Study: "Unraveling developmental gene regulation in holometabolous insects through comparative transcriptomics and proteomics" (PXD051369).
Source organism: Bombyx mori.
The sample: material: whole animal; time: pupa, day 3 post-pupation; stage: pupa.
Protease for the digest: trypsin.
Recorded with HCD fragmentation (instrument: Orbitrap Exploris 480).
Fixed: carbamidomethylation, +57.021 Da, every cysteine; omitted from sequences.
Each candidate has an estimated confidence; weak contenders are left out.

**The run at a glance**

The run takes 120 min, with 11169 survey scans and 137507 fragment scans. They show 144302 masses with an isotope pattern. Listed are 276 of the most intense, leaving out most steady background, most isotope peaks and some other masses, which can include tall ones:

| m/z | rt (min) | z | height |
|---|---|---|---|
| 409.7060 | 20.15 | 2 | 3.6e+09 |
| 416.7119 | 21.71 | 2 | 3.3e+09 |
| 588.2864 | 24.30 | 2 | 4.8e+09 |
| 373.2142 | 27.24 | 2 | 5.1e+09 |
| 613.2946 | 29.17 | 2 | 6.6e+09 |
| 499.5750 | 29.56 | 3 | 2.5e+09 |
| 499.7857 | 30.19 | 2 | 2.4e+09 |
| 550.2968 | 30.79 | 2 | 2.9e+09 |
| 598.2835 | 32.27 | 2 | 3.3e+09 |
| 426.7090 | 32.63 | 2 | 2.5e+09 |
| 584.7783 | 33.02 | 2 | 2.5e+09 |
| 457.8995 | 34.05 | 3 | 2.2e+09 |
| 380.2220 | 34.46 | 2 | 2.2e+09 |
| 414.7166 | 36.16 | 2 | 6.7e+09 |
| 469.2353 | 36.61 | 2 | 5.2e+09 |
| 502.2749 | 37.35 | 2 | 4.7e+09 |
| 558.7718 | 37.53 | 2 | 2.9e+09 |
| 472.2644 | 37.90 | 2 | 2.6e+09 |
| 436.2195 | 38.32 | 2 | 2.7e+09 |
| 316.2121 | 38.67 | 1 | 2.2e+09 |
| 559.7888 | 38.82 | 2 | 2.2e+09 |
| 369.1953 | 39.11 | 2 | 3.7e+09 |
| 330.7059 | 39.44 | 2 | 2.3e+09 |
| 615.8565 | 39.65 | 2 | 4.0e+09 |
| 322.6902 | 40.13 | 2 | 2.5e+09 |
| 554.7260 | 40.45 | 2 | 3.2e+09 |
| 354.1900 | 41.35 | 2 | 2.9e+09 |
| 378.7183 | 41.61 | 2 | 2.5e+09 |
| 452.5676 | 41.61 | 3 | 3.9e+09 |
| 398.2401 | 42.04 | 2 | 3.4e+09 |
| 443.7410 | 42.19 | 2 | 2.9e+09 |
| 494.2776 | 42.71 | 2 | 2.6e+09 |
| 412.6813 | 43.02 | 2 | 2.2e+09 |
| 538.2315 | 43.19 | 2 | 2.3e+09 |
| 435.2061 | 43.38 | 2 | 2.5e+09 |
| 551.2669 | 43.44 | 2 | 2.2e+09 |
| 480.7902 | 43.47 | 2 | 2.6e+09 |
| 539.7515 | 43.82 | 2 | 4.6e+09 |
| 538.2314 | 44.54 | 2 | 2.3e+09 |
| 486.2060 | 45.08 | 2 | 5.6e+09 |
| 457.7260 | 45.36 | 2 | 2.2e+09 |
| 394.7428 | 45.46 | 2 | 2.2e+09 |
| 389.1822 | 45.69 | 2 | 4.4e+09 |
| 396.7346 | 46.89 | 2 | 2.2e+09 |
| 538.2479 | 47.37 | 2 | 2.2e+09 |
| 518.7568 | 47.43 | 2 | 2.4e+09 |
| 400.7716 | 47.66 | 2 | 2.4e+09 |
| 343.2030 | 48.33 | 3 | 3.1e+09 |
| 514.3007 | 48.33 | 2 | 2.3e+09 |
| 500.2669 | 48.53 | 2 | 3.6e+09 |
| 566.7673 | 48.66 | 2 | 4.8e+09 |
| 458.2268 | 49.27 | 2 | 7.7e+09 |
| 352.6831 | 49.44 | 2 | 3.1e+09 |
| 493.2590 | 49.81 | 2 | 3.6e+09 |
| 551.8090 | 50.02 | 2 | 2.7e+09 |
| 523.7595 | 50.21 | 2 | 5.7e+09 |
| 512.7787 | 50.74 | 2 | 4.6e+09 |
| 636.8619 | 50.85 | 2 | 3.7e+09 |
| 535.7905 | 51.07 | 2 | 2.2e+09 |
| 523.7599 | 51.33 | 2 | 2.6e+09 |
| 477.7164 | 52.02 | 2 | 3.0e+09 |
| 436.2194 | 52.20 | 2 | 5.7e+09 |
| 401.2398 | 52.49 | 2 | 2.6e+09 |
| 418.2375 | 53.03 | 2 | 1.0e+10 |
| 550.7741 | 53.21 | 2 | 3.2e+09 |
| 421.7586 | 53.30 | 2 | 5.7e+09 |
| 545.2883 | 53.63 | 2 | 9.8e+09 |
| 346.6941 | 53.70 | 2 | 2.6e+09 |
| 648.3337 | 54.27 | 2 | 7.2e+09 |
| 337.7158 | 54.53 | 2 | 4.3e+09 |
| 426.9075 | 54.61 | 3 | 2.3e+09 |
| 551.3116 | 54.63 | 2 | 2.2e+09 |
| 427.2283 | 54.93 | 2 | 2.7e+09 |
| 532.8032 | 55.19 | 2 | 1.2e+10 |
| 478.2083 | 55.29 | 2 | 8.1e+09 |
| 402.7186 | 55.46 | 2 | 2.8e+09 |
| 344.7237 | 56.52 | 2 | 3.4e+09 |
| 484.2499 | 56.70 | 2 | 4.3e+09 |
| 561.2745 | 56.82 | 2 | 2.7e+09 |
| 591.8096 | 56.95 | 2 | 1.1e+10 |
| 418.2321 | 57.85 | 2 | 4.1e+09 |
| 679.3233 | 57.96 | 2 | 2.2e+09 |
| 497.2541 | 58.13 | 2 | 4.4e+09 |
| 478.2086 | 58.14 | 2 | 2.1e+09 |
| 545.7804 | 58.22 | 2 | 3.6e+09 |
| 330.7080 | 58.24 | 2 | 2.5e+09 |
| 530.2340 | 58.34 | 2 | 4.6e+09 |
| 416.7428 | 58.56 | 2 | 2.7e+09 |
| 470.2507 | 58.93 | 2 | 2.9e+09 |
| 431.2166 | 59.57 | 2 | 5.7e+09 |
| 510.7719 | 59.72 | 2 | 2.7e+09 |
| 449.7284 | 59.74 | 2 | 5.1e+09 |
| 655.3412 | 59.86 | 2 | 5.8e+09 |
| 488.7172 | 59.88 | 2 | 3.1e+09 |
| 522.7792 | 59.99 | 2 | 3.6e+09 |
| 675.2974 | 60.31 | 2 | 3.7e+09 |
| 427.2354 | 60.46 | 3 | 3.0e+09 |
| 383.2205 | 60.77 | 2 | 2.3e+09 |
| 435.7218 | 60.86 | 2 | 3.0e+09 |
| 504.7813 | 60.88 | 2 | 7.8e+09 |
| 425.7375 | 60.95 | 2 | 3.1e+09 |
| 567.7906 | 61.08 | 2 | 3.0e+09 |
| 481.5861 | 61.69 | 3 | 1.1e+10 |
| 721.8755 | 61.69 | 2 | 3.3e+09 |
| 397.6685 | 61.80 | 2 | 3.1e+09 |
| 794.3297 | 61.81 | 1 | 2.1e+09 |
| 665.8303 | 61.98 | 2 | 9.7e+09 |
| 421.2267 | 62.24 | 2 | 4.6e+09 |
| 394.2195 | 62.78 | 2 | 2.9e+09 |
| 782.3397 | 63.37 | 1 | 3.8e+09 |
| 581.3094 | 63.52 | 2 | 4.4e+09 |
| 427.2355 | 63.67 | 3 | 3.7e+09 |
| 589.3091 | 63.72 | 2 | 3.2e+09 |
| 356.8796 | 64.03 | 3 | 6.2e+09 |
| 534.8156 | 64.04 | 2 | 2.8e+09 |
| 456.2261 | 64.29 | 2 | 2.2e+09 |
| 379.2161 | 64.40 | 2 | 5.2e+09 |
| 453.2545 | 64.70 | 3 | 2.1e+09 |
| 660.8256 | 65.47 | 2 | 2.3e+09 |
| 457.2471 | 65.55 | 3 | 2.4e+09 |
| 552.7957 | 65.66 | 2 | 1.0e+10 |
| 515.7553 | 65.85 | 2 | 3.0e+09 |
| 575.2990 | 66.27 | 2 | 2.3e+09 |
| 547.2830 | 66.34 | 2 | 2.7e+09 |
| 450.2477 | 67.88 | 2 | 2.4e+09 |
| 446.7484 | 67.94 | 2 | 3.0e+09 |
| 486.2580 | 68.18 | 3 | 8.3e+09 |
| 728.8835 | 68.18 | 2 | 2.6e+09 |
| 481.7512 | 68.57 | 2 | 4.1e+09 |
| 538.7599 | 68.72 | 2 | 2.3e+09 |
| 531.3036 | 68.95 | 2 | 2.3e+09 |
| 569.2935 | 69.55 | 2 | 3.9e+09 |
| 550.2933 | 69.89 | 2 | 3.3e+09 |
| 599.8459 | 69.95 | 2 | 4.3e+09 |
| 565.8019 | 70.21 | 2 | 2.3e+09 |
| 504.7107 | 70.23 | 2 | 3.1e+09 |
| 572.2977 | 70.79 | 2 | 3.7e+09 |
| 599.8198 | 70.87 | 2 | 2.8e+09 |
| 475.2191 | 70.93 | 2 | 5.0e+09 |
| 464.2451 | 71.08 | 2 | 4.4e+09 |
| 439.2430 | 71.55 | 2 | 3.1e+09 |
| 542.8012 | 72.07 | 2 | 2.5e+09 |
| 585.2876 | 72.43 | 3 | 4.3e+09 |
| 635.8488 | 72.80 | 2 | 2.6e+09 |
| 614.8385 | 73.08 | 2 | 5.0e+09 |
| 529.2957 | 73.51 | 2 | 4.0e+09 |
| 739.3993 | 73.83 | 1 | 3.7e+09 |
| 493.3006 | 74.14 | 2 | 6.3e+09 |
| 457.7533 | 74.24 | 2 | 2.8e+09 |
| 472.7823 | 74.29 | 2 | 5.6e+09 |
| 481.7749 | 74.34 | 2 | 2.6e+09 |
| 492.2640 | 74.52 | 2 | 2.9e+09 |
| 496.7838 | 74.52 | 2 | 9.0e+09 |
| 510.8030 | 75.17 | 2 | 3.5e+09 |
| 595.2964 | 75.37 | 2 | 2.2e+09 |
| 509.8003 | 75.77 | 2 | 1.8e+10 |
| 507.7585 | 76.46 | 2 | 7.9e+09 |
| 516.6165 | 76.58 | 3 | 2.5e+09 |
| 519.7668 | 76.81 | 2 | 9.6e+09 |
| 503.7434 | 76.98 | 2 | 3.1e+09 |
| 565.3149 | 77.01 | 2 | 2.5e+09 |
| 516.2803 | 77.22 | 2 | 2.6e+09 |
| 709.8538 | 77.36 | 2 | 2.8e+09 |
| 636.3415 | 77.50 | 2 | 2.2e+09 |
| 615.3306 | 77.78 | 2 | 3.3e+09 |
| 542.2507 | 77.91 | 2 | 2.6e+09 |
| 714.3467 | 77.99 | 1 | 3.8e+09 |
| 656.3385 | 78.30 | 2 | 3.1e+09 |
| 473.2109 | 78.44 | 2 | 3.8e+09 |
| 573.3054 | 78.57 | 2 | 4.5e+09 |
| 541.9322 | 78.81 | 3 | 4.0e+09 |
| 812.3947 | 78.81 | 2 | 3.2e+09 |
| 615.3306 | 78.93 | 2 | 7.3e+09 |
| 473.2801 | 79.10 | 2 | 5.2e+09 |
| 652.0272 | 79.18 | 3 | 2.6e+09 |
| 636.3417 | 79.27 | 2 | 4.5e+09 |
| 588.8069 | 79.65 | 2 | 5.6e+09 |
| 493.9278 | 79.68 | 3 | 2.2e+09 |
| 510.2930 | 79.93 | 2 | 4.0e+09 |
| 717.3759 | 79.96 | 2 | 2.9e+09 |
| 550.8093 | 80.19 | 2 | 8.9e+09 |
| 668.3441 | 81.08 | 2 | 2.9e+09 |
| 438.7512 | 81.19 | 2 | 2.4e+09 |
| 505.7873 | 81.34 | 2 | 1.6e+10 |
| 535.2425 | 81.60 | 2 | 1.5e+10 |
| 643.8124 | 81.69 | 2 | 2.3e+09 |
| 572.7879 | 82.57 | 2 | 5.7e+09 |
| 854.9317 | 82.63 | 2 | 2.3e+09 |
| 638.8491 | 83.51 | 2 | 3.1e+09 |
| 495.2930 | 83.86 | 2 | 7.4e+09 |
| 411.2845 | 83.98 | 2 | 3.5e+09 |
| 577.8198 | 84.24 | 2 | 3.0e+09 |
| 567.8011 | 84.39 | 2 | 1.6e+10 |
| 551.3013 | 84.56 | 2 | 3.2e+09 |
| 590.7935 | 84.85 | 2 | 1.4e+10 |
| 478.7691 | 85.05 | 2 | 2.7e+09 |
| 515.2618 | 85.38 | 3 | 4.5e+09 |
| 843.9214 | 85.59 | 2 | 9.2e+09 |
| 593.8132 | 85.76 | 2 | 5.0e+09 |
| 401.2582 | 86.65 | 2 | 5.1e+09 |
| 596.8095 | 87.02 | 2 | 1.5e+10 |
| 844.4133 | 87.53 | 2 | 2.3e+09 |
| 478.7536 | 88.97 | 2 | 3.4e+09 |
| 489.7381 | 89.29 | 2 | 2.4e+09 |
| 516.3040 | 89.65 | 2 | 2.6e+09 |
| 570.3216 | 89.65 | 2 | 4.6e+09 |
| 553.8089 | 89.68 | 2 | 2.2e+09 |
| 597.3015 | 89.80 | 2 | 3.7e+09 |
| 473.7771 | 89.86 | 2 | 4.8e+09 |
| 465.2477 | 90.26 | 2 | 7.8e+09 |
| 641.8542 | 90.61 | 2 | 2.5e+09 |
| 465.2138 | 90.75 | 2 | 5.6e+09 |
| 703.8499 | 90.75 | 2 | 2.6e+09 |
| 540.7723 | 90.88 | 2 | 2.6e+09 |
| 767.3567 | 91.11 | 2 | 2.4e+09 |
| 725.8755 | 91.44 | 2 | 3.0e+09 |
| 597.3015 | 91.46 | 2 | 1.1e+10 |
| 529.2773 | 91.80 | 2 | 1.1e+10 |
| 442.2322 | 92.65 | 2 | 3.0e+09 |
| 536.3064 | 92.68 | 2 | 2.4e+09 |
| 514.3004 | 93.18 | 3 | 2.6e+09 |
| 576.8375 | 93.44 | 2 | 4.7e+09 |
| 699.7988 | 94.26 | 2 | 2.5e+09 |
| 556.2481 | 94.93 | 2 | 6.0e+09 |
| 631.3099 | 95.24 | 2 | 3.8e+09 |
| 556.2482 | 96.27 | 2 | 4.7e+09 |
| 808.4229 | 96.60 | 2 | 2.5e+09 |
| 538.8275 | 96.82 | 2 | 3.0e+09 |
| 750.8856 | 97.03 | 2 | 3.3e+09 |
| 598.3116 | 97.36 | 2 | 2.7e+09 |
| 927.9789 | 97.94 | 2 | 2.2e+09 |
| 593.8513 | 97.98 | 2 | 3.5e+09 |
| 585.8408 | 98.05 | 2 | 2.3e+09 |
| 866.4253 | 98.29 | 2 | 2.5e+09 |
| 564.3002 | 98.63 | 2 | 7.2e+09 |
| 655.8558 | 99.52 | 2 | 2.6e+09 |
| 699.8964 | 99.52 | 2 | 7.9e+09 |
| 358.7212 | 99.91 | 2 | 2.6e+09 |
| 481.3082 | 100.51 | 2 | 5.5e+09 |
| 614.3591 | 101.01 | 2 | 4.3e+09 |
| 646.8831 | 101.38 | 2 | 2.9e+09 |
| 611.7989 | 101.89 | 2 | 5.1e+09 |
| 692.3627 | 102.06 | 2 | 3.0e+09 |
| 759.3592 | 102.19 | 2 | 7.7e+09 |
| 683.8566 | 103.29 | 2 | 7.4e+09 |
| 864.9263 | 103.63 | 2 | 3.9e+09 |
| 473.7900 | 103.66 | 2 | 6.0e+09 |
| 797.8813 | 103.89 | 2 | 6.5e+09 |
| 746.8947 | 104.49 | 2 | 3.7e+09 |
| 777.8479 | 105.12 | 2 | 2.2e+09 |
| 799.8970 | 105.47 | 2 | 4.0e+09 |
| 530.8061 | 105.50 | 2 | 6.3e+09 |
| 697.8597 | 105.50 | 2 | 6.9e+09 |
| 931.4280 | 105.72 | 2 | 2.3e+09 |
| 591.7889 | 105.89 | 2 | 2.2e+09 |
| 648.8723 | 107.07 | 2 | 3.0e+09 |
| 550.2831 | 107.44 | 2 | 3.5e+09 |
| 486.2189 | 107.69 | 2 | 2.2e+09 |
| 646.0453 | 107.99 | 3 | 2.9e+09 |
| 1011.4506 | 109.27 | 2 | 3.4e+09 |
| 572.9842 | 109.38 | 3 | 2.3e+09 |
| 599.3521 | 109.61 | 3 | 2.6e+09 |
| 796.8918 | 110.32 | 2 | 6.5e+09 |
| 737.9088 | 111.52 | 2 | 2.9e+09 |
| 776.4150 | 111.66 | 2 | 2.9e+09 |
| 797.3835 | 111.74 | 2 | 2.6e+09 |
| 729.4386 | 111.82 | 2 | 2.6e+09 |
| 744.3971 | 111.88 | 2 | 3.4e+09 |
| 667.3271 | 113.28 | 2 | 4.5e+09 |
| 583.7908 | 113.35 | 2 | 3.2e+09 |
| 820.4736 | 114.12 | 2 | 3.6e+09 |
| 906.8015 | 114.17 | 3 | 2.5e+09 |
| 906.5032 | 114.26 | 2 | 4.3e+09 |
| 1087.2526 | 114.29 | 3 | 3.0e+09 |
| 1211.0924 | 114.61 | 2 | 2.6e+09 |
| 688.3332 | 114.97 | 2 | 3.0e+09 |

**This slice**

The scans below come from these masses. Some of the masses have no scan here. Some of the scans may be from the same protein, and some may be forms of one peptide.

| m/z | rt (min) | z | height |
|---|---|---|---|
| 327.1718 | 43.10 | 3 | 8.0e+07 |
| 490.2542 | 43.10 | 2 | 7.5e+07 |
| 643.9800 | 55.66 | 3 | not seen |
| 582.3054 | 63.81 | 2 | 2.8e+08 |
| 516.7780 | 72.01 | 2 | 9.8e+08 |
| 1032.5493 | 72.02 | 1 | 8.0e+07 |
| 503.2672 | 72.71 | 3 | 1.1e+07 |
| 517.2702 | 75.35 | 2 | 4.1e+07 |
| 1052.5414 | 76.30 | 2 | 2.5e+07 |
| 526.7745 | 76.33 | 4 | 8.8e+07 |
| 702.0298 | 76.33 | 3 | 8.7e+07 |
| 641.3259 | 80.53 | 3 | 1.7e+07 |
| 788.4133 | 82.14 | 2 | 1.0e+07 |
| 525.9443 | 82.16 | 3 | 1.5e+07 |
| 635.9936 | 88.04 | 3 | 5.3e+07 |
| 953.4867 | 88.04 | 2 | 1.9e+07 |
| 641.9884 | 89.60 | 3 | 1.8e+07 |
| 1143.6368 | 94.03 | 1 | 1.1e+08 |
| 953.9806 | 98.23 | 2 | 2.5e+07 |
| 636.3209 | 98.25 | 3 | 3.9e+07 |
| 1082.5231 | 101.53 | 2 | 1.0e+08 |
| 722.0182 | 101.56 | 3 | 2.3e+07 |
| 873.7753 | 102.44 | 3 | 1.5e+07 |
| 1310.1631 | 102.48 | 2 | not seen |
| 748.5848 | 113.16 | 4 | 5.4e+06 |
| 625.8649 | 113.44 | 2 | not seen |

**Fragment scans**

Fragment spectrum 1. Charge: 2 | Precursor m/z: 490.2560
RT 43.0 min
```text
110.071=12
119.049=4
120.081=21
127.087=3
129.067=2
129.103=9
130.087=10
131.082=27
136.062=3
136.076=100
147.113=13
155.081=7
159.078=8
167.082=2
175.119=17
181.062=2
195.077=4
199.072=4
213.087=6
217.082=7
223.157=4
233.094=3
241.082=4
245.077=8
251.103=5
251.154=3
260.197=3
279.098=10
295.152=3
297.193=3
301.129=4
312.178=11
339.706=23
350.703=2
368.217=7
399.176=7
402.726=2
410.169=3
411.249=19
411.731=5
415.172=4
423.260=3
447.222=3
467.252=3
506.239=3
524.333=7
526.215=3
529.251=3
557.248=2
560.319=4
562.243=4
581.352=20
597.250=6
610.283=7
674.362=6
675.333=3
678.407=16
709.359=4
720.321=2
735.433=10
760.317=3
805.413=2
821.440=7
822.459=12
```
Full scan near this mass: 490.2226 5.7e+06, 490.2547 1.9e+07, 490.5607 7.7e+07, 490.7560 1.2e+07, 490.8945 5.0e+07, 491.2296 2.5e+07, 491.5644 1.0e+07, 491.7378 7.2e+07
First choice: SAFNHYLK 0.90
From: Heat shock protein 25.4 (100141506, B0ZT34)
Interpreted peaks:
147.113 y1+
260.197 y2+
423.260 y3+
560.319 y4+
674.362 y5+
821.440 y6+
159.078 b2+
557.248 b5+
720.321 b6+
129.103 y1-H2O+
130.087 y1-NH3+
131.082 a2+
529.251 a5+
301.129 int(HY)
399.176 int(FNH)
415.172 int(NHY)
562.243 int(FNHY)
110.071 imm(H)
120.081 imm(F)
136.076 imm(Y)

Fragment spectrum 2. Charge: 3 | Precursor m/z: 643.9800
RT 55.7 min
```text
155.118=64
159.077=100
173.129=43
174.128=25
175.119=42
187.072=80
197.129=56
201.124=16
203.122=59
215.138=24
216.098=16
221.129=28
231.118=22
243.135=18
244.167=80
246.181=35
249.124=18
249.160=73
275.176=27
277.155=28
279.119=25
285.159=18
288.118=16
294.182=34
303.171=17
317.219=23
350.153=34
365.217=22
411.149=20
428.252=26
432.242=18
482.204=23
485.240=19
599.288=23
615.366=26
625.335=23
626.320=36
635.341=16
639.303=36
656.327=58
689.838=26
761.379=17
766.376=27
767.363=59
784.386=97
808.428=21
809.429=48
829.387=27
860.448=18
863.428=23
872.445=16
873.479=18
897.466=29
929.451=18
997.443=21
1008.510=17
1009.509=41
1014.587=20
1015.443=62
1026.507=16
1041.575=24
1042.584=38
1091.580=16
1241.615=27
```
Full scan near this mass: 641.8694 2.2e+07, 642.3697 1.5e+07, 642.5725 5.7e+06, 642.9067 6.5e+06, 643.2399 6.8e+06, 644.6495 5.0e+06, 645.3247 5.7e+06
First choice: unknown

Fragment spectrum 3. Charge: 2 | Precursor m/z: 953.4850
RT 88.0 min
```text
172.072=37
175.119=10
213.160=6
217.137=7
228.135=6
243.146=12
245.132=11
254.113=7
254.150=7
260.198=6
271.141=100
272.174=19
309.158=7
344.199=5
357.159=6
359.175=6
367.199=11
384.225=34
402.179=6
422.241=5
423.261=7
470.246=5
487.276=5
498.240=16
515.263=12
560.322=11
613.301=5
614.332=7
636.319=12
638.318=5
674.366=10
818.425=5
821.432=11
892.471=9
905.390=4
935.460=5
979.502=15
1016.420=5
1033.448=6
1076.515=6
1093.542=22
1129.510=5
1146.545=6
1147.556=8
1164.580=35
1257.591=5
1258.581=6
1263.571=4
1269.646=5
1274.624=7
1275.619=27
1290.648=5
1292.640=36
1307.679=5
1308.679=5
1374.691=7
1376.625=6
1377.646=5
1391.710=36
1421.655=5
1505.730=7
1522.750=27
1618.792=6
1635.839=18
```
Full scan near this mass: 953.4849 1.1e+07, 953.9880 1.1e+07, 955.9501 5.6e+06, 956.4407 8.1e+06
Against scan 1, this peptide measures about 926.46 Da heavier. Recurring here: that scan's y2+, y3+, y4+, y5+ and y6+.
First choice: NGVLMVQANSAFNHYLK 0.99
From: Heat shock protein 25.4 (100141506, B0ZT34)
Interpreted peaks:
260.198 y2+
423.261 y3+
560.322 y4+
674.366 y5+
821.432 y6+
892.471 y7+
979.502 y8+
1093.542 y9+
1164.580 y10+
1292.640 y11+
1391.710 y12+
1522.750 y13+
1635.839 y14+
818.425 y14++
172.072 b2+
271.141 b3+
384.225 b4+
515.263 b5+
614.332 b6+
1076.515 y9-NH3+
1147.556 y10-NH3+
1274.624 y11-H2O+
1275.619 y11-NH3+
1374.691 y12-NH3+
1505.730 y13-NH3+
254.113 b3-NH3+
367.199 b4-NH3+
498.240 b5-NH3+
243.146 a3+
213.160 int(VL)
217.137 int(LM-CO)
228.135 int(VQ)
245.132 int(LM)
344.199 int(VLM)
359.175 int(MVQ)

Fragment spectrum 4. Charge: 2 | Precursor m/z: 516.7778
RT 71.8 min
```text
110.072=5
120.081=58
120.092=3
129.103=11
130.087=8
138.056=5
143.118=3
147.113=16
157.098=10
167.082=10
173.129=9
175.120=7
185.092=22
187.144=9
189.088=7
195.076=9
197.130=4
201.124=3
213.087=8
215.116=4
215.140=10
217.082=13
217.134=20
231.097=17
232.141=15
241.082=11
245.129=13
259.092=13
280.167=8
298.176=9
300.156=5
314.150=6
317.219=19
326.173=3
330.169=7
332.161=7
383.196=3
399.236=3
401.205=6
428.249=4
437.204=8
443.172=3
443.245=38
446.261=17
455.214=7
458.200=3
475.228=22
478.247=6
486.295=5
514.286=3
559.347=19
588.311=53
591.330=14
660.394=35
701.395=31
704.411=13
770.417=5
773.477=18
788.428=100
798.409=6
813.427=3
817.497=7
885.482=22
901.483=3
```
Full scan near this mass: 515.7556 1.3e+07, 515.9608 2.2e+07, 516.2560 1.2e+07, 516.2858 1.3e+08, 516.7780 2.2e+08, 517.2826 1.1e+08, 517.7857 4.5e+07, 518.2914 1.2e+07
First choice: FPSIINEGR 0.99
From: Heat shock protein 25.4 (100141506, B0ZT34)
Interpreted peaks:
175.120 y1+
232.141 y2+
475.228 y4+
588.311 y5+
701.395 y6+
788.428 y7+
885.482 y8+
443.245 y8++
245.129 b2+
332.161 b3+
215.116 y2-NH3+
458.200 y4-NH3+
770.417 y7-H2O+
314.150 b3-H2O+
217.134 a2+
157.098 int(PS-CO)
167.082 int(PS-H2O)
173.129 int(SI-CO)
185.092 int(PS)
201.124 int(SI)
280.167 int(PSI-H2O)
298.176 int(PSI)
428.249 int(SIIN)
120.081 imm(F)
Likely co-fragmented peptide: EELTLEGIK (2+), giving y1+ 147.113, b2+ 259.092, y3+ 317.219, y4+ 446.261, y5+ 559.347, y6+ 660.394, y7+ 773.477

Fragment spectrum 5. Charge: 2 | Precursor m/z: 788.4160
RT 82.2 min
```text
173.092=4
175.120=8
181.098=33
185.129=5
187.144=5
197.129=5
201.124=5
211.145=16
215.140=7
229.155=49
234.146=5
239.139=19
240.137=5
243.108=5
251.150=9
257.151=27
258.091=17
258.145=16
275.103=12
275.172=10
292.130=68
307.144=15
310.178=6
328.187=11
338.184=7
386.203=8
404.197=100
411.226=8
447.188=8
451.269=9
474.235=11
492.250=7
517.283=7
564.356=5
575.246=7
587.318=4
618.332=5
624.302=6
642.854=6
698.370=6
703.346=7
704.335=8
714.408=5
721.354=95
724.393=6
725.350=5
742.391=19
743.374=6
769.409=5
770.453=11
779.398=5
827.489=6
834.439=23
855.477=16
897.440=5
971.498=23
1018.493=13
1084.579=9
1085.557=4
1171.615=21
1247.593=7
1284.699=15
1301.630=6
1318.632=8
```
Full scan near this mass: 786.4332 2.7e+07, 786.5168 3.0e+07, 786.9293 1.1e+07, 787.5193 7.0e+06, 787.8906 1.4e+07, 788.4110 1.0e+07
First choice: YQISIHLPGYEQK 0.99
From: Heat shock protein 25.4 (100141506, B0ZT34)
Interpreted peaks:
275.172 y2+
624.302 y5+
721.354 y6+
834.439 y7+
971.498 y8+
1084.579 y9+
1171.615 y10+
1284.699 y11+
642.854 y11++
292.130 b2+
492.250 b4+
742.391 b6+
855.477 b7+
258.145 y2-NH3+
386.203 y3-H2O+
703.346 y6-H2O+
698.370 y12-NH3++
275.103 b2-NH3+
474.235 b4-H2O+
587.318 b5-H2O+
201.124 int(IS)
211.145 int(LP)
251.150 int(IH)
338.184 int(SIH)
447.188 int(PGYE)
451.269 int(ISIH)
575.246 int(PGYEQ)

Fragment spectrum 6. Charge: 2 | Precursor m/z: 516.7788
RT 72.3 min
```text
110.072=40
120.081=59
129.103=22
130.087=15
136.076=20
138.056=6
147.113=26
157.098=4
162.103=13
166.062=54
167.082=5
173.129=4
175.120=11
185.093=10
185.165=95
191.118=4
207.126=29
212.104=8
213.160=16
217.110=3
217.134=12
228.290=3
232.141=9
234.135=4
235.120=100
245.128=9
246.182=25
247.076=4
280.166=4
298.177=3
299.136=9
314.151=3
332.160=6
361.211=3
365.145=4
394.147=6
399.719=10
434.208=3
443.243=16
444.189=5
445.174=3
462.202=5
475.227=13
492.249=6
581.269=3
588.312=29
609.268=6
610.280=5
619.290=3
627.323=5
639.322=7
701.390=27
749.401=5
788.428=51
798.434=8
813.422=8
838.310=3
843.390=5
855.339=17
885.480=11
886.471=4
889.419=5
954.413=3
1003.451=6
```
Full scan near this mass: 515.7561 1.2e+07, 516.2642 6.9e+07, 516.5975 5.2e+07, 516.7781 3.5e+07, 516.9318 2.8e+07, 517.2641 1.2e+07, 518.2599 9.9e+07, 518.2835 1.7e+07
Same precursor as scan 4. Shared peaks include that scan's y1+, y2+, y4+, y5+, y6+, y7+, y8+ and y8++.
First choice: FPSIINEGR 0.99
From: Heat shock protein 25.4 (100141506, B0ZT34)
Interpreted peaks:
175.120 y1+
232.141 y2+
475.227 y4+
588.312 y5+
701.390 y6+
788.428 y7+
885.480 y8+
443.243 y8++
245.128 b2+
332.160 b3+
314.151 b3-H2O+
217.134 a2+
280.166 int(PSI-H2O)
298.177 int(PSI)
120.081 imm(F)

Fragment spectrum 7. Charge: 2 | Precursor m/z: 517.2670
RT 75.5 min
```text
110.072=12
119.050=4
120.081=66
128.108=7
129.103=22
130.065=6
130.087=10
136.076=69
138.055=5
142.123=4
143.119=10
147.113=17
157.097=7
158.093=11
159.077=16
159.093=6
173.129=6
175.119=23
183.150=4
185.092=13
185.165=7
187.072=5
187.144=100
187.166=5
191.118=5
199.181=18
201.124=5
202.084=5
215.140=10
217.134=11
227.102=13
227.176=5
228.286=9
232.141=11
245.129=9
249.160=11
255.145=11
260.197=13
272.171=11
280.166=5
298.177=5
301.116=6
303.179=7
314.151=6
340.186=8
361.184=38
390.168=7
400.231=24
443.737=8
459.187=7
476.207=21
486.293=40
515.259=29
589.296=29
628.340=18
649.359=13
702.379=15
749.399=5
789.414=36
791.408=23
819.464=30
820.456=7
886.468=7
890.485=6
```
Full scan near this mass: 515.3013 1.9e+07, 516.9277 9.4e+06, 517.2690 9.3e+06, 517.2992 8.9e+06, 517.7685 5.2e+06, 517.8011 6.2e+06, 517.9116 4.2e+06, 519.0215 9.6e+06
Compared with scan 6, the neutral mass is about 0.98 Da heavier. The peaks in common include scan 6's b2+, y1+ and y2+. Moved by the same mass: scan 6's y4+ to 476.207, y5+ to 589.296, y6+ to 702.379, y7+ to 789.414, y8+ to 886.468.
First choice: FPSIIN[+0.9840]EGR 0.90
From: Heat shock protein 25.4 (100141506, B0ZT34)
Interpreted peaks:
175.119 y1+
232.141 y2+
361.184 y3+
476.207 y4+
589.296 y5+
702.379 y6+
789.414 y7+
886.468 y8+
443.737 y8++
245.129 b2+
158.093 y1-NH3+
459.187 y4-NH3+
314.151 b3-H2O+
217.134 a2+
280.166 int(PSI-H2O)
298.177 int(PSI)
120.081 imm(F)

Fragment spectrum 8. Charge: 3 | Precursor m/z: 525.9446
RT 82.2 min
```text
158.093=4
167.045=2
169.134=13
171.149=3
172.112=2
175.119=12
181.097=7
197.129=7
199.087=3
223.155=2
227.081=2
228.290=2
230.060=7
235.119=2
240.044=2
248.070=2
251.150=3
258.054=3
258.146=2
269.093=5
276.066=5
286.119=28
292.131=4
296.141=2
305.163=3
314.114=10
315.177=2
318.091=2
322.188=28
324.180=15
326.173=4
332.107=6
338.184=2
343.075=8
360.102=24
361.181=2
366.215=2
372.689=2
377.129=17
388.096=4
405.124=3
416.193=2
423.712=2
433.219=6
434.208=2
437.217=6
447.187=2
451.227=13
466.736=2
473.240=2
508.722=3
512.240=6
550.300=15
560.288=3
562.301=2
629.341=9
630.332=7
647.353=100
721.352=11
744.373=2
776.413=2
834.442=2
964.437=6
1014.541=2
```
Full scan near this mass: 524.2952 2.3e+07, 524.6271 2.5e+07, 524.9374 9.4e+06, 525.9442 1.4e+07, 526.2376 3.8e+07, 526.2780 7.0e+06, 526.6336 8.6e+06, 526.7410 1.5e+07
Same neutral mass as scan 5, in a different charge state and at about the same time. Shared peaks include scan 5's b2+, y6+ and y7+.
First choice: YQISIHLPGYEQK 0.90
From: Heat shock protein 25.4 (100141506, B0ZT34)
Interpreted peaks:
721.352 y6+
361.181 y6++
834.442 y7+
292.131 b2+
258.146 y2-NH3+

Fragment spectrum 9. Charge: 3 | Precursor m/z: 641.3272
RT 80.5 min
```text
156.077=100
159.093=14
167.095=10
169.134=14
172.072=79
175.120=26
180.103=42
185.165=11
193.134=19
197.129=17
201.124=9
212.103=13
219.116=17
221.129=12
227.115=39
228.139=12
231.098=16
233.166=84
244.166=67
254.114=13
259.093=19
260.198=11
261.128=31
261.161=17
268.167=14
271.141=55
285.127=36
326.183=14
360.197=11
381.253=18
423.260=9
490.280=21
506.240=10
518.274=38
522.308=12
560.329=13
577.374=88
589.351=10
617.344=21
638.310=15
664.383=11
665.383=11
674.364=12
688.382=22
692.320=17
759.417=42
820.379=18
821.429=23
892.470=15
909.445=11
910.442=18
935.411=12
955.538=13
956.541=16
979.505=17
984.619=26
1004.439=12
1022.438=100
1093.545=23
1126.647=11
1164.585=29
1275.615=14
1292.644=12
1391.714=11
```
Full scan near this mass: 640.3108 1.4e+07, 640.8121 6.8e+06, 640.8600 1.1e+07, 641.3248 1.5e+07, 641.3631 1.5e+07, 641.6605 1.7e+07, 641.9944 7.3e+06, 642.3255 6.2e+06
Relative to scan 3, this peptide measures about 16.00 Da heavier. Shared peaks include that scan's y5+, y6+, y7+, y8+, y9+, y10+, y11+ and y12+.
First choice: NGVLM[+15.9949]VQANSAFNHYLK 0.99
From: Heat shock protein 25.4 (100141506, B0ZT34)
Interpreted peaks:
260.198 y2+
423.260 y3+
674.364 y5+
821.429 y6+
892.470 y7+
979.505 y8+
1093.545 y9+
1164.585 y10+
1292.644 y11+
1391.714 y12+
172.072 b2+
271.141 b3+
1275.615 y11-NH3+
638.310 y11-NH3++
254.114 b3-NH3+
360.197 int(VLM[+15.9949])
Likely co-fragmented peptide: FISDQWMEAR (2+), giving y1+ 175.120, b2+ 261.161, y4+ 506.240, y5+ 692.320, y6+ 820.379, y7+ 935.411, y8+ 1022.438

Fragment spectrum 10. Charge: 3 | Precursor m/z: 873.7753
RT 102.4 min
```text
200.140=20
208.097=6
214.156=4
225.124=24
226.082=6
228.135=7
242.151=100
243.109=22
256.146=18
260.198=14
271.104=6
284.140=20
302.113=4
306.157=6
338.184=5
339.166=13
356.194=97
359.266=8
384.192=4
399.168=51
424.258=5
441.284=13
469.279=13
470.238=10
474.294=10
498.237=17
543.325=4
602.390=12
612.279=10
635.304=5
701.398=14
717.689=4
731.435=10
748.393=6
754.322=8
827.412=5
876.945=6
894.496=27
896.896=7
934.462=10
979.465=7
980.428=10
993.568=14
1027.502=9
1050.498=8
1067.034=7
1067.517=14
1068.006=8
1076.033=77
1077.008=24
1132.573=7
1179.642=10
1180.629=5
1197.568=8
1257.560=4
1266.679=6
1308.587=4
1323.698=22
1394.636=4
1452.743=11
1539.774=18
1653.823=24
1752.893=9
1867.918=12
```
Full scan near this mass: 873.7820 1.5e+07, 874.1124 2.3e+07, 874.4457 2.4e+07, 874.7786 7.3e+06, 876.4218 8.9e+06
First choice: IQNLPWDVNSEGSWVYEKDVLK 0.99
From: Heat shock protein 25.4 (100141506, B0ZT34)
Interpreted peaks:
260.198 y2+
359.266 y3+
474.294 y4+
602.390 y5+
731.435 y6+
894.496 y7+
993.568 y8+
1179.642 y9+
1266.679 y10+
1323.698 y11+
1452.743 y12+
1539.774 y13+
1653.823 y14+
827.412 y14++
1752.893 y15+
876.945 y15++
1867.918 y16+
934.462 y16++
1027.502 y17++
1076.033 y18++
1132.573 y19++
242.151 b2+
356.194 b3+
469.279 b4+
1067.517 y18-NH3++
225.124 b2-NH3+
338.184 b3-H2O+
339.166 b3-NH3+
214.156 a2+
441.284 a4+
200.140 int(NL-CO)
228.135 int(NL)
243.109 int(QN)
256.146 int(PW-CO)
284.140 int(PW)
302.113 int(WD)
399.168 int(PWD)
498.237 int(PWDV)
612.279 int(PWDVN)

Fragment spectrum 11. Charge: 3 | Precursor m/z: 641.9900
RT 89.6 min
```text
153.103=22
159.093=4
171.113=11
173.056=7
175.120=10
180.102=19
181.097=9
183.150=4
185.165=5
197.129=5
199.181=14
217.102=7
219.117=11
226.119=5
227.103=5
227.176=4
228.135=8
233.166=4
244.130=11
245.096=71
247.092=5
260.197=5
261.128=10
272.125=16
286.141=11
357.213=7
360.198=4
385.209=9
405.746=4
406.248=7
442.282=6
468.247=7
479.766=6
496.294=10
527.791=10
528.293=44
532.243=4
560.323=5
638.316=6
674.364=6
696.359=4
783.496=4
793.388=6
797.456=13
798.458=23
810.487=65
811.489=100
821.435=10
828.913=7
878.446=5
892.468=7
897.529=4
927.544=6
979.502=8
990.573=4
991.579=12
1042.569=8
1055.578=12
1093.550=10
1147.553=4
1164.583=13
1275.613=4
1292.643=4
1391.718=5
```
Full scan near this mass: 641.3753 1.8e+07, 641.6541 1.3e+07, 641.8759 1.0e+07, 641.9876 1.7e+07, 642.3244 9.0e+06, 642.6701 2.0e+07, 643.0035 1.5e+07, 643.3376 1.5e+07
First choice: N[+0.9840]GVLM[+15.9949]VQANSAFNHYLK via the M+1 peak 0.90
From: Heat shock protein 25.4 (100141506, B0ZT34)
Interpreted peaks:
260.197 y2+
560.323 y4+
674.364 y5+
821.435 y6+
892.468 y7+
979.502 y8+
1093.550 y9+
1164.583 y10+
1292.643 y11+
1391.718 y12+
696.359 y12++
173.056 b2+
272.125 b3+
385.209 b4+
532.243 b5+
1147.553 y10-NH3+
1275.613 y11-NH3+
638.316 y11-NH3++
468.247 b5-CH4SO+
244.130 a3+
357.213 a4+

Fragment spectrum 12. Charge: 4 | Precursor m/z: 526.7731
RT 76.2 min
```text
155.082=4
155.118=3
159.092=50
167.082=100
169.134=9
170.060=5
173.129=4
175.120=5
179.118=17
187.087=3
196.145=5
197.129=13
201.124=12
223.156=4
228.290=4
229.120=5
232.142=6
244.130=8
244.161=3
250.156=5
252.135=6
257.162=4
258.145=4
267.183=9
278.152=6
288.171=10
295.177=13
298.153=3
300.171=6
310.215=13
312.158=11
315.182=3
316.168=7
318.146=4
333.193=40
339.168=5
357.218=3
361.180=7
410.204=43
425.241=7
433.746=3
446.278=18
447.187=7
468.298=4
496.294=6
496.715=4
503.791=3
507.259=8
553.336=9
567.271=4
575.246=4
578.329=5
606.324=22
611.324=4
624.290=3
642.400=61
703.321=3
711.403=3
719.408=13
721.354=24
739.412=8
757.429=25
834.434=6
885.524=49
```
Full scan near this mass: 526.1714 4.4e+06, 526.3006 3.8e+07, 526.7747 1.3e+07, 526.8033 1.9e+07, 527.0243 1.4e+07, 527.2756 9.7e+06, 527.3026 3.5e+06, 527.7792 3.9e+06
Against scan 5, this peptide measures about 528.25 Da heavier. The peaks in common include that scan's y5+, y6+ and y7+.
First choice: VEGDKYQISIHLPGYEQK 0.90
From: Heat shock protein 25.4 (100141506, B0ZT34)
Interpreted peaks:
567.271 y4+
624.290 y5+
721.354 y6+
361.180 y6++
834.434 y7+
229.120 b2+
257.162 y2-H2O+
201.124 a2+
258.145 a3+

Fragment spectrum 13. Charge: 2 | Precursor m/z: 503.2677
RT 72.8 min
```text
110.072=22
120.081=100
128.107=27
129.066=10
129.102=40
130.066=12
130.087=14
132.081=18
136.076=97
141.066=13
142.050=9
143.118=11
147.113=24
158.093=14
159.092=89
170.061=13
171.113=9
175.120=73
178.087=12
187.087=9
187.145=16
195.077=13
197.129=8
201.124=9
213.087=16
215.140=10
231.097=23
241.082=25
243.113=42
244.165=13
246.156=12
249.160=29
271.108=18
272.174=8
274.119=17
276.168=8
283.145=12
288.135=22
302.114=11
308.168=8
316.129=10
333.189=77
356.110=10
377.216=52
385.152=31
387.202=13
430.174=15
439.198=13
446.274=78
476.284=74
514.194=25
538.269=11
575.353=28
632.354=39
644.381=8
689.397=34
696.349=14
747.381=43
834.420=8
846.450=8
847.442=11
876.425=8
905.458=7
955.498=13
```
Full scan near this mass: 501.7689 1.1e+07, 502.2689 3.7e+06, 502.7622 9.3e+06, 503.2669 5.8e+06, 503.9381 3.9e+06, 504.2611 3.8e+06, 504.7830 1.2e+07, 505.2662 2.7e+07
First choice: none found

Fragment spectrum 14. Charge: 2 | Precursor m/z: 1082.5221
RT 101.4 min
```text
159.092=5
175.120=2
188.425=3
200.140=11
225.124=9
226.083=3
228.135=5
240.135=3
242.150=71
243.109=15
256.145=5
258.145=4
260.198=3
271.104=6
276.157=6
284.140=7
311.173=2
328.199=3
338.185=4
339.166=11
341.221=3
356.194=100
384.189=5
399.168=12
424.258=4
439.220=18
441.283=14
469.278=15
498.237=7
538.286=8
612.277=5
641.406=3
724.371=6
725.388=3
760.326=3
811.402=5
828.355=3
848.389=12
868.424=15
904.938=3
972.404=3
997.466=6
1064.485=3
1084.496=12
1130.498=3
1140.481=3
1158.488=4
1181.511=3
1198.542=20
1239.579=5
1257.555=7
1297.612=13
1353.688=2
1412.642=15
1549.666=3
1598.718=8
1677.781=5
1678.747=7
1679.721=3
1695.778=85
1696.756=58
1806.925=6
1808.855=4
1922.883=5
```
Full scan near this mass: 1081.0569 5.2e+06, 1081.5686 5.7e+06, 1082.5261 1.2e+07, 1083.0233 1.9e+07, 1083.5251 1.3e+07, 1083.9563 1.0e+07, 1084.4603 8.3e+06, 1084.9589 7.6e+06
Against scan 10, the neutral mass is about 455.27 Da lighter. Shared peaks include scan 10's b2+, b3+ and b4+. Moved by the same mass: that scan's y6+ to 276.157 (y2+ here), y7+ to 439.220 (y3+ here), y8+ to 538.286 (y4+ here), y9+ to 724.371 (y5+ here), y10+ to 811.402 (y6+ here).
First choice: IQNLPWDVNSEGSWVYEK 0.99
From: Heat shock protein 25.4 (100141506, B0ZT34)
Interpreted peaks:
276.157 y2+
439.220 y3+
538.286 y4+
724.371 y5+
811.402 y6+
868.424 y7+
997.466 y8+
1084.496 y9+
1198.542 y10+
1297.612 y11+
1412.642 y12+
1598.718 y13+
1695.778 y14+
848.389 y14++
1808.855 y15+
904.938 y15++
1922.883 y16+
242.150 b2+
356.194 b3+
469.278 b4+
258.145 y2-H2O+
1181.511 y10-NH3+
1678.747 y14-NH3+
225.124 b2-NH3+
338.185 b3-H2O+
339.166 b3-NH3+
328.199 a3+
441.283 a4+
200.140 int(NL-CO)
228.135 int(NL)
243.109 int(QN)
256.145 int(PW-CO)
284.140 int(PW)
399.168 int(PWD)
498.237 int(PWDV)
612.277 int(PWDVN)
159.092 imm(W)

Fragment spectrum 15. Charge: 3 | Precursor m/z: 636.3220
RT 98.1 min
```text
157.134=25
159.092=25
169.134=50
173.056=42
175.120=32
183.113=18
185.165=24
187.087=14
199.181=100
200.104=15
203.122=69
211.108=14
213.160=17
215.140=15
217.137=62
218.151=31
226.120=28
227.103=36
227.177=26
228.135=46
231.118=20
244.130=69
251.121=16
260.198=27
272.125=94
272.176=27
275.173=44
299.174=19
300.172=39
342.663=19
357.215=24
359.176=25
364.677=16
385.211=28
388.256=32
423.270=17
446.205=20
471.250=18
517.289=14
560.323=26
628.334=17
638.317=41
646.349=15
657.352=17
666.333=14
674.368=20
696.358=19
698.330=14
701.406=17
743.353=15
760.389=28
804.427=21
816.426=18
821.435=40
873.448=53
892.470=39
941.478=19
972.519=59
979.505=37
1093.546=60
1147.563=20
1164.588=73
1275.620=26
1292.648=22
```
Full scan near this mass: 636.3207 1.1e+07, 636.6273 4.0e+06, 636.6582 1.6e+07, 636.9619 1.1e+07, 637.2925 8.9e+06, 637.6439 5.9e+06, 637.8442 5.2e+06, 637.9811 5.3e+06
Compared with scan 3, the neutral mass is about 0.99 Da heavier. Shared peaks include scan 3's y4+, y5+, y6+, y7+, y8+, y9+, y10+ and y11+. Shifted by that mass: scan 3's b2+ to 173.056, b3+ to 272.125, b4+ to 385.211.
First choice: N[+0.9840]GVLMVQANSAFNHYLK 0.95
From: Heat shock protein 25.4 (100141506, B0ZT34)
Interpreted peaks:
260.198 y2+
560.323 y4+
674.368 y5+
821.435 y6+
892.470 y7+
979.505 y8+
1093.546 y9+
1164.588 y10+
1292.648 y11+
696.358 y12++
173.056 b2+
272.125 b3+
385.211 b4+
1147.563 y10-NH3+
1275.620 y11-NH3+
638.317 y11-NH3++
244.130 a3+
357.215 a4+
299.174 int(VQA)
359.176 int(MVQ)

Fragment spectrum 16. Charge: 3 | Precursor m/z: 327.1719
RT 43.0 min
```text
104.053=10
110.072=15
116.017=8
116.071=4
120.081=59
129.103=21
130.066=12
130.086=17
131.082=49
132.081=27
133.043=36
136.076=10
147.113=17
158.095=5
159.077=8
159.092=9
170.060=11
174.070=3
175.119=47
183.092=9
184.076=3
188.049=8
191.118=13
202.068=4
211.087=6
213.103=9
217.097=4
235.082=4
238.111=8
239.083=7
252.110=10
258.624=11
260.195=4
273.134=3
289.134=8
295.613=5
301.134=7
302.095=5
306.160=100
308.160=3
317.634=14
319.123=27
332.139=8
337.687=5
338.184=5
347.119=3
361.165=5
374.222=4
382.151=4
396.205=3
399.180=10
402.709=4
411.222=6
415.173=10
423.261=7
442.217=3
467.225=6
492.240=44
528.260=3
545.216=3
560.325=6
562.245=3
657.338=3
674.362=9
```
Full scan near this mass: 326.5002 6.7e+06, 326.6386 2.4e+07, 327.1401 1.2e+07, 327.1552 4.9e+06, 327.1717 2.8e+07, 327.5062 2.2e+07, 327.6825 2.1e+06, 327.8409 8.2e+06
The same neutral mass as scan 1, in a different charge state and at about the same time. Recurring here: scan 1's b2+, y1+, y2+, y3+, y4+ and y5+.
First choice: SAFNHYLK 0.95
From: Heat shock protein 25.4 (100141506, B0ZT34)
Interpreted peaks:
147.113 y1+
260.195 y2+
423.261 y3+
560.325 y4+
674.362 y5+
337.687 y5++
411.222 y6++
159.077 b2+
129.103 y1-H2O+
130.086 y1-NH3+
657.338 y5-NH3+
402.709 y6-NH3++
131.082 a2+
399.180 int(FNH)
415.173 int(NHY)
528.260 int(NHYL)
562.245 int(FNHY)
110.072 imm(H)
120.081 imm(F)
136.076 imm(Y)

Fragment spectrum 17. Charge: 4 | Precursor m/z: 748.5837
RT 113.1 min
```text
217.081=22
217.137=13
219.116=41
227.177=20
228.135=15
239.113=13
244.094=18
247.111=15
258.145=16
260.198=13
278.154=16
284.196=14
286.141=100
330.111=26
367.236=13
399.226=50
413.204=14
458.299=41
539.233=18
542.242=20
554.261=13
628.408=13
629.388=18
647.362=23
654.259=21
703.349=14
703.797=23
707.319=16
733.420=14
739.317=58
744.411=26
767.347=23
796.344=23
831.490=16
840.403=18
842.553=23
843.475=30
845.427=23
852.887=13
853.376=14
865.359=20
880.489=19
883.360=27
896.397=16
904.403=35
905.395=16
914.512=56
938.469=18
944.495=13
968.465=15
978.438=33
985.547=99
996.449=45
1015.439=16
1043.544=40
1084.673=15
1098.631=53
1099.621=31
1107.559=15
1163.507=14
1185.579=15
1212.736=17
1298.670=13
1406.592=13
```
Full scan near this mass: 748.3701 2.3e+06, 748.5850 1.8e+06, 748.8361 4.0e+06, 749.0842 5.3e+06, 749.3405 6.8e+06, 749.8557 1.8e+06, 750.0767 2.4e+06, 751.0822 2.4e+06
First choice: ESMLDTHSLWSNLANEMQHLDNM[+15.9949]MK 0.80; or ESMLDTHSLWSNLANEMQHLDNMM[+15.9949]K 0.10
The fragments leave the site open.
From: Heat shock protein 25.4 (100141506, B0ZT34)
Interpreted peaks, assuming the first:
278.154 y2+
539.233 y4+
654.259 y5+
767.347 y6+
904.403 y7+
1163.507 y9+
1406.592 y11+
703.797 y11++
739.317 y12++
852.887 y14++
896.397 y15++
217.081 b2+
905.395 b23+++
703.349 y6-CH4SO+
840.403 y7-CH4SO+
968.465 y8-CH4SO+
1015.439 y8-NH3+
707.319 y12-CH4SO++
330.111 b3-H2O+
883.360 b8-H2O+
996.449 b9-H2O+

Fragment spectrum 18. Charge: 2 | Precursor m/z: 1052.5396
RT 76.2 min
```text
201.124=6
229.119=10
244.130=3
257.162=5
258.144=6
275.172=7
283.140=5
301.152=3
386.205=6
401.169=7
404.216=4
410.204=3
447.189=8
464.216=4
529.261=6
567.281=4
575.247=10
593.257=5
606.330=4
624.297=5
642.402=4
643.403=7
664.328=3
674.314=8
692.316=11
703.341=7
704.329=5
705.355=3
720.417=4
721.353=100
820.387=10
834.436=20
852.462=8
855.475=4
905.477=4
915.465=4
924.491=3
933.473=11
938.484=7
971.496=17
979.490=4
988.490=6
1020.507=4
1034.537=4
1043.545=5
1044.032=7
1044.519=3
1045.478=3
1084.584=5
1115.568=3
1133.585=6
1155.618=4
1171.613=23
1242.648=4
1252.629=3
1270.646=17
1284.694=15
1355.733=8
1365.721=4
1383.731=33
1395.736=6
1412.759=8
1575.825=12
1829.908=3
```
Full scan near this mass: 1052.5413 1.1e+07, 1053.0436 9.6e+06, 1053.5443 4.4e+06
The same neutral mass as scan 12, at another charge and at about the same time. Shared peaks include scan 12's b2+, y4+, y5+, y6+ and y7+.
First choice: VEGDKYQISIHLPGYEQK 0.99
From: Heat shock protein 25.4 (100141506, B0ZT34)
Interpreted peaks:
275.172 y2+
404.216 y3+
567.281 y4+
624.297 y5+
721.353 y6+
834.436 y7+
971.496 y8+
1084.584 y9+
1171.613 y10+
1284.694 y11+
1412.759 y12+
1575.825 y13+
852.462 y14++
938.484 y16++
229.119 b2+
401.169 b4+
529.261 b5+
820.387 b7+
933.473 b8+
1020.507 b9+
1133.585 b10+
1270.646 b11+
1383.731 b12+
1829.908 b16+
915.465 b16++
979.490 b17++
257.162 y2-H2O+
386.205 y3-H2O+
703.341 y6-H2O+
704.329 y6-NH3+
1395.736 y12-NH3+
674.314 b6-H2O+
1115.568 b10-H2O+
1252.629 b11-H2O+
1365.721 b12-H2O+
201.124 a2+
258.144 a3+
905.477 a8+
1242.648 a11+
1355.733 a12+
1043.545 prec-H2O++
1044.032 prec-NH3++
244.130 int(DK)
301.152 int(GDK)
447.189 int(PGYE)
464.216 int(GDKY)
575.247 int(PGYEQ)

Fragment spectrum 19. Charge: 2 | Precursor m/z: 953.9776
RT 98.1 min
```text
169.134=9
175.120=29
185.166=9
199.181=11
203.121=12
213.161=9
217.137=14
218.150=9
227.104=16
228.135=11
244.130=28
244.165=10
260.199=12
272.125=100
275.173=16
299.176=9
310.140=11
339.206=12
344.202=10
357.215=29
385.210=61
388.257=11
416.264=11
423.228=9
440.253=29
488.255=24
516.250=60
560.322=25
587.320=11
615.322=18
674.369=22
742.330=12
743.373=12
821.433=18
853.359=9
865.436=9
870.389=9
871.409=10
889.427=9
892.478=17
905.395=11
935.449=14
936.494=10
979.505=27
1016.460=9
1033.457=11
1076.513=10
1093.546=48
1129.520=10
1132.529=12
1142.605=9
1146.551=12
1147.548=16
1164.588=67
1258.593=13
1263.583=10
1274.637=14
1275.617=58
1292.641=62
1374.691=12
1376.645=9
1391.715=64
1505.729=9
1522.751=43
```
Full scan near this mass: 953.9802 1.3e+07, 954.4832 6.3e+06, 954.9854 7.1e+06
Same neutral mass as scan 15, in a different charge state and at about the same time. Recurring here: scan 15's y4+, y5+, y6+, y7+, y8+, y9+, y10+ and y11+.
First choice: N[+0.9840]GVLMVQANSAFNHYLK 0.98
From: Heat shock protein 25.4 (100141506, B0ZT34)
Interpreted peaks:
260.199 y2+
560.322 y4+
674.369 y5+
821.433 y6+
892.478 y7+
979.505 y8+
1093.546 y9+
1164.588 y10+
1292.641 y11+
1391.715 y12+
1522.751 y13+
272.125 b3+
385.210 b4+
516.250 b5+
615.322 b6+
743.373 b7+
1076.513 y9-NH3+
1147.548 y10-NH3+
1274.637 y11-H2O+
1275.617 y11-NH3+
1374.691 y12-NH3+
1505.729 y13-NH3+
244.130 a3+
357.215 a4+
488.255 a5+
185.166 int(VL-CO)
213.161 int(VL)
228.135 int(VQ)
344.202 int(VLM)

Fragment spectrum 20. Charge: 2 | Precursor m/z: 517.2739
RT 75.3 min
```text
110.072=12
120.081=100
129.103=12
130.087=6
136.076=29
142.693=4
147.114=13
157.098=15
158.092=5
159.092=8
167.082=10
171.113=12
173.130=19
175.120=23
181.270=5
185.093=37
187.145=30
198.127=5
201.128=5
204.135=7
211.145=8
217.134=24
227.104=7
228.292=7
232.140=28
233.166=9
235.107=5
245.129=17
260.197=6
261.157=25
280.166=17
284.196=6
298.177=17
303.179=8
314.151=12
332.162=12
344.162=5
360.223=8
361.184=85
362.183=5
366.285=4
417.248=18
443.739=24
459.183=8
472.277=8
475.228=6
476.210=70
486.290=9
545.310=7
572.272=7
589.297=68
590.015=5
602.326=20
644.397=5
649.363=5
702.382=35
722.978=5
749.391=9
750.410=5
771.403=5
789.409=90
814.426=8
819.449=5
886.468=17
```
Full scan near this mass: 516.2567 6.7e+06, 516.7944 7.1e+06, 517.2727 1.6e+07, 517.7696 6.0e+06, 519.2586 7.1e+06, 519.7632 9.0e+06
Same precursor as scan 7 and at about the same time. The peaks in common include scan 7's y2+, y3+, y4+, y5+, y6+, y7+, y8+ and y8++.
First choice: FPSIIN[+0.9840]EGR 0.90
From: Heat shock protein 25.4 (100141506, B0ZT34)
Interpreted peaks:
175.120 y1+
232.140 y2+
361.184 y3+
476.210 y4+
589.297 y5+
702.382 y6+
789.409 y7+
886.468 y8+
443.739 y8++
245.129 b2+
332.162 b3+
158.092 y1-NH3+
459.183 y4-NH3+
572.272 y5-NH3+
771.403 y7-H2O+
314.151 b3-H2O+
217.134 a2+
157.098 int(PS-CO)
167.082 int(PS-H2O)
185.093 int(PS)
280.166 int(PSI-H2O)
298.177 int(PSI)
120.081 imm(F)

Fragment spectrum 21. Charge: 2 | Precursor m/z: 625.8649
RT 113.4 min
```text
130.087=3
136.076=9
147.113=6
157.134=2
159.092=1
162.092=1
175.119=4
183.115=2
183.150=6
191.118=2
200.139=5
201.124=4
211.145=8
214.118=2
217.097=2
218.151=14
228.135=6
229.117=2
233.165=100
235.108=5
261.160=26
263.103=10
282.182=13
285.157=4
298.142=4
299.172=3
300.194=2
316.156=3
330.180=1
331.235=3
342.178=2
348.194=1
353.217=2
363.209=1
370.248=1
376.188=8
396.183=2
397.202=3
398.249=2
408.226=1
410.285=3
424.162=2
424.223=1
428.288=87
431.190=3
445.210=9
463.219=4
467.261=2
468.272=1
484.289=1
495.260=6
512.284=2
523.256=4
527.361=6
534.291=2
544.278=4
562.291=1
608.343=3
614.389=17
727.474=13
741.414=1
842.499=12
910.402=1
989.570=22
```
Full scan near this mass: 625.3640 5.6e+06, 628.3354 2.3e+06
First choice: no confident match

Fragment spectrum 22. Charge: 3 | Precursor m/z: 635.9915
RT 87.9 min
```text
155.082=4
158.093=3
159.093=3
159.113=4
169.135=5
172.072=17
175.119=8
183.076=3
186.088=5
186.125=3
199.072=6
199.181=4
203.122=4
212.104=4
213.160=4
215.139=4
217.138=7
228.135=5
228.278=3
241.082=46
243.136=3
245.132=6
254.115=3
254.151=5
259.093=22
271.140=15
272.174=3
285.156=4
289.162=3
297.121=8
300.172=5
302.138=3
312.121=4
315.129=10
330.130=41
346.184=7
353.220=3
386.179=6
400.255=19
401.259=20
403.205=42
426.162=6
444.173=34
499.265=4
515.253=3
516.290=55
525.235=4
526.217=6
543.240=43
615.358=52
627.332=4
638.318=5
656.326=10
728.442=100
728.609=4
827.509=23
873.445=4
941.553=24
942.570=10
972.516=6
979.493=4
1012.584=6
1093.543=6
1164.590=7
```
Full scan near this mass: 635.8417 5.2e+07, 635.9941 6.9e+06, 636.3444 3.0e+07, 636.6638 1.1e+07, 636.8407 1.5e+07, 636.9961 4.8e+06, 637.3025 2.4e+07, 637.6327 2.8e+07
Same neutral mass as scan 3, at another charge and at about the same time. Recurring here: that scan's b2+, b3+, y8+, y9+ and y10+.
First choice: NGVLMVQANSAFNHYLK 0.75
From: Heat shock protein 25.4 (100141506, B0ZT34), if the peptide is right
Interpreted peaks:
979.493 y8+
1093.543 y9+
1164.590 y10+
172.072 b2+
271.140 b3+
254.115 b3-NH3+

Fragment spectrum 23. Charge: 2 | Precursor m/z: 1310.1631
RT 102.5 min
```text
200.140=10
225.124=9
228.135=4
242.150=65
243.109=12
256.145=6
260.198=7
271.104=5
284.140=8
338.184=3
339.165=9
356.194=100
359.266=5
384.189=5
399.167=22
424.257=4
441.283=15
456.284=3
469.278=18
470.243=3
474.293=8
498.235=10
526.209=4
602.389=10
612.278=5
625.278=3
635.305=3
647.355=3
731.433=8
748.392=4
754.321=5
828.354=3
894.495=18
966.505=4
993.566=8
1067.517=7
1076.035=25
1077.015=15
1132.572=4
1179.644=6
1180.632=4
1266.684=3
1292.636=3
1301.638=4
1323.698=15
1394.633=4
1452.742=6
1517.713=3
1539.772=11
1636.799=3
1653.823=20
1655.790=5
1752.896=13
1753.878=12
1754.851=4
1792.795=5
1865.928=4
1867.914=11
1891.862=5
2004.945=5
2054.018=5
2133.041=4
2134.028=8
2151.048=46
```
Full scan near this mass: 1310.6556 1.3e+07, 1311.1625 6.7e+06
Same neutral mass as scan 10, at another charge and at about the same time. Recurring here: scan 10's y11+, y12+, y13+, y14+, y15+, y16+, y18++ and y19++.
First choice: IQNLPWDVNSEGSWVYEKDVLK 0.99
From: Heat shock protein 25.4 (100141506, B0ZT34)
Interpreted peaks:
260.198 y2+
359.266 y3+
474.293 y4+
602.389 y5+
731.433 y6+
894.495 y7+
993.566 y8+
1179.644 y9+
1266.684 y10+
1323.698 y11+
1452.742 y12+
1539.772 y13+
1653.823 y14+
1752.896 y15+
1867.914 y16+
2151.048 y18+
1076.035 y18++
1132.572 y19++
242.150 b2+
356.194 b3+
469.278 b4+
966.505 b8+
456.284 y4-H2O+
1636.799 y14-NH3+
2133.041 y18-H2O+
2134.028 y18-NH3+
1067.517 y18-NH3++
225.124 b2-NH3+
338.184 b3-H2O+
339.165 b3-NH3+
441.283 a4+
1301.638 prec-NH3++
200.140 int(NL-CO)
228.135 int(NL)
243.109 int(QN)
256.145 int(PW-CO)
284.140 int(PW)
399.167 int(PWD)
498.235 int(PWDV)
612.278 int(PWDVN)

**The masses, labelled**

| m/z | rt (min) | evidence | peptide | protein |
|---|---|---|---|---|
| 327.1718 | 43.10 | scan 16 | SAFNHYLK | Heat shock protein 25.4 (B0ZT34) |
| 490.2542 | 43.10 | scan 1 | SAFNHYLK | Heat shock protein 25.4 (B0ZT34) |
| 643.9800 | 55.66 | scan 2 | no label | - |
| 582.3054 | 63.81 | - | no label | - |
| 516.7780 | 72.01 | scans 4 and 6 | FPSIINEGR | Heat shock protein 25.4 (B0ZT34) |
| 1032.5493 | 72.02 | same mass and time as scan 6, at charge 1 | FPSIINEGR | Heat shock protein 25.4 (B0ZT34) |
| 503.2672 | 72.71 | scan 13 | no label | - |
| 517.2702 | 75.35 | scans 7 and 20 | FPSIIN[+0.9840]EGR | Heat shock protein 25.4 (B0ZT34) |
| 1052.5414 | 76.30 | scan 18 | VEGDKYQISIHLPGYEQK | Heat shock protein 25.4 (B0ZT34) |
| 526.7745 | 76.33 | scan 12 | VEGDKYQISIHLPGYEQK | Heat shock protein 25.4 (B0ZT34) |
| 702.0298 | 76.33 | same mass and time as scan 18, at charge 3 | VEGDKYQISIHLPGYEQK | Heat shock protein 25.4 (B0ZT34) |
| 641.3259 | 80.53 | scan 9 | NGVLM[+15.9949]VQANSAFNHYLK | Heat shock protein 25.4 (B0ZT34) |
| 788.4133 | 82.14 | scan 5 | YQISIHLPGYEQK | Heat shock protein 25.4 (B0ZT34) |
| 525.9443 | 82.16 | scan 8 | YQISIHLPGYEQK | Heat shock protein 25.4 (B0ZT34) |
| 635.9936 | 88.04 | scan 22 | NGVLMVQANSAFNHYLK (uncertain) | Heat shock protein 25.4 (B0ZT34), if the peptide is right |
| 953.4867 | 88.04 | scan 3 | NGVLMVQANSAFNHYLK | Heat shock protein 25.4 (B0ZT34) |
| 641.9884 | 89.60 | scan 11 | N[+0.9840]GVLM[+15.9949]VQANSAFNHYLK via the M+1 peak | Heat shock protein 25.4 (B0ZT34) |
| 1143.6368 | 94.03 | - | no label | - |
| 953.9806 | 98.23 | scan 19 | N[+0.9840]GVLMVQANSAFNHYLK | Heat shock protein 25.4 (B0ZT34) |
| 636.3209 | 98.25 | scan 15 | N[+0.9840]GVLMVQANSAFNHYLK | Heat shock protein 25.4 (B0ZT34) |
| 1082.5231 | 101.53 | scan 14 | IQNLPWDVNSEGSWVYEK | Heat shock protein 25.4 (B0ZT34) |
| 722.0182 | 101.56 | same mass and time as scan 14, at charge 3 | IQNLPWDVNSEGSWVYEK | Heat shock protein 25.4 (B0ZT34) |
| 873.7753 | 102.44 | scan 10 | IQNLPWDVNSEGSWVYEKDVLK | Heat shock protein 25.4 (B0ZT34) |
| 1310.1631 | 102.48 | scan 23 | IQNLPWDVNSEGSWVYEKDVLK | Heat shock protein 25.4 (B0ZT34) |
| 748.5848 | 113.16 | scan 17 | ESMLDTHSLWSNLANEMQHLDNM[+15.9949]MK (site uncertain) | Heat shock protein 25.4 (B0ZT34) |
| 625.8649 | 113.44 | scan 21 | no label | - |

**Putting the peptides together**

- Scans 1, 3, 4, 5, 6, 7, 8, 9, 10, 11, 12, 14, 15, 16, 17, 18, 19, 20 and 23: 8 peptides of Heat shock protein 25.4 (100141506, B0ZT34). These scans cover residues 40-64, 70-96 and 104-142 of its 223 residues. Scan 22 may belong here too.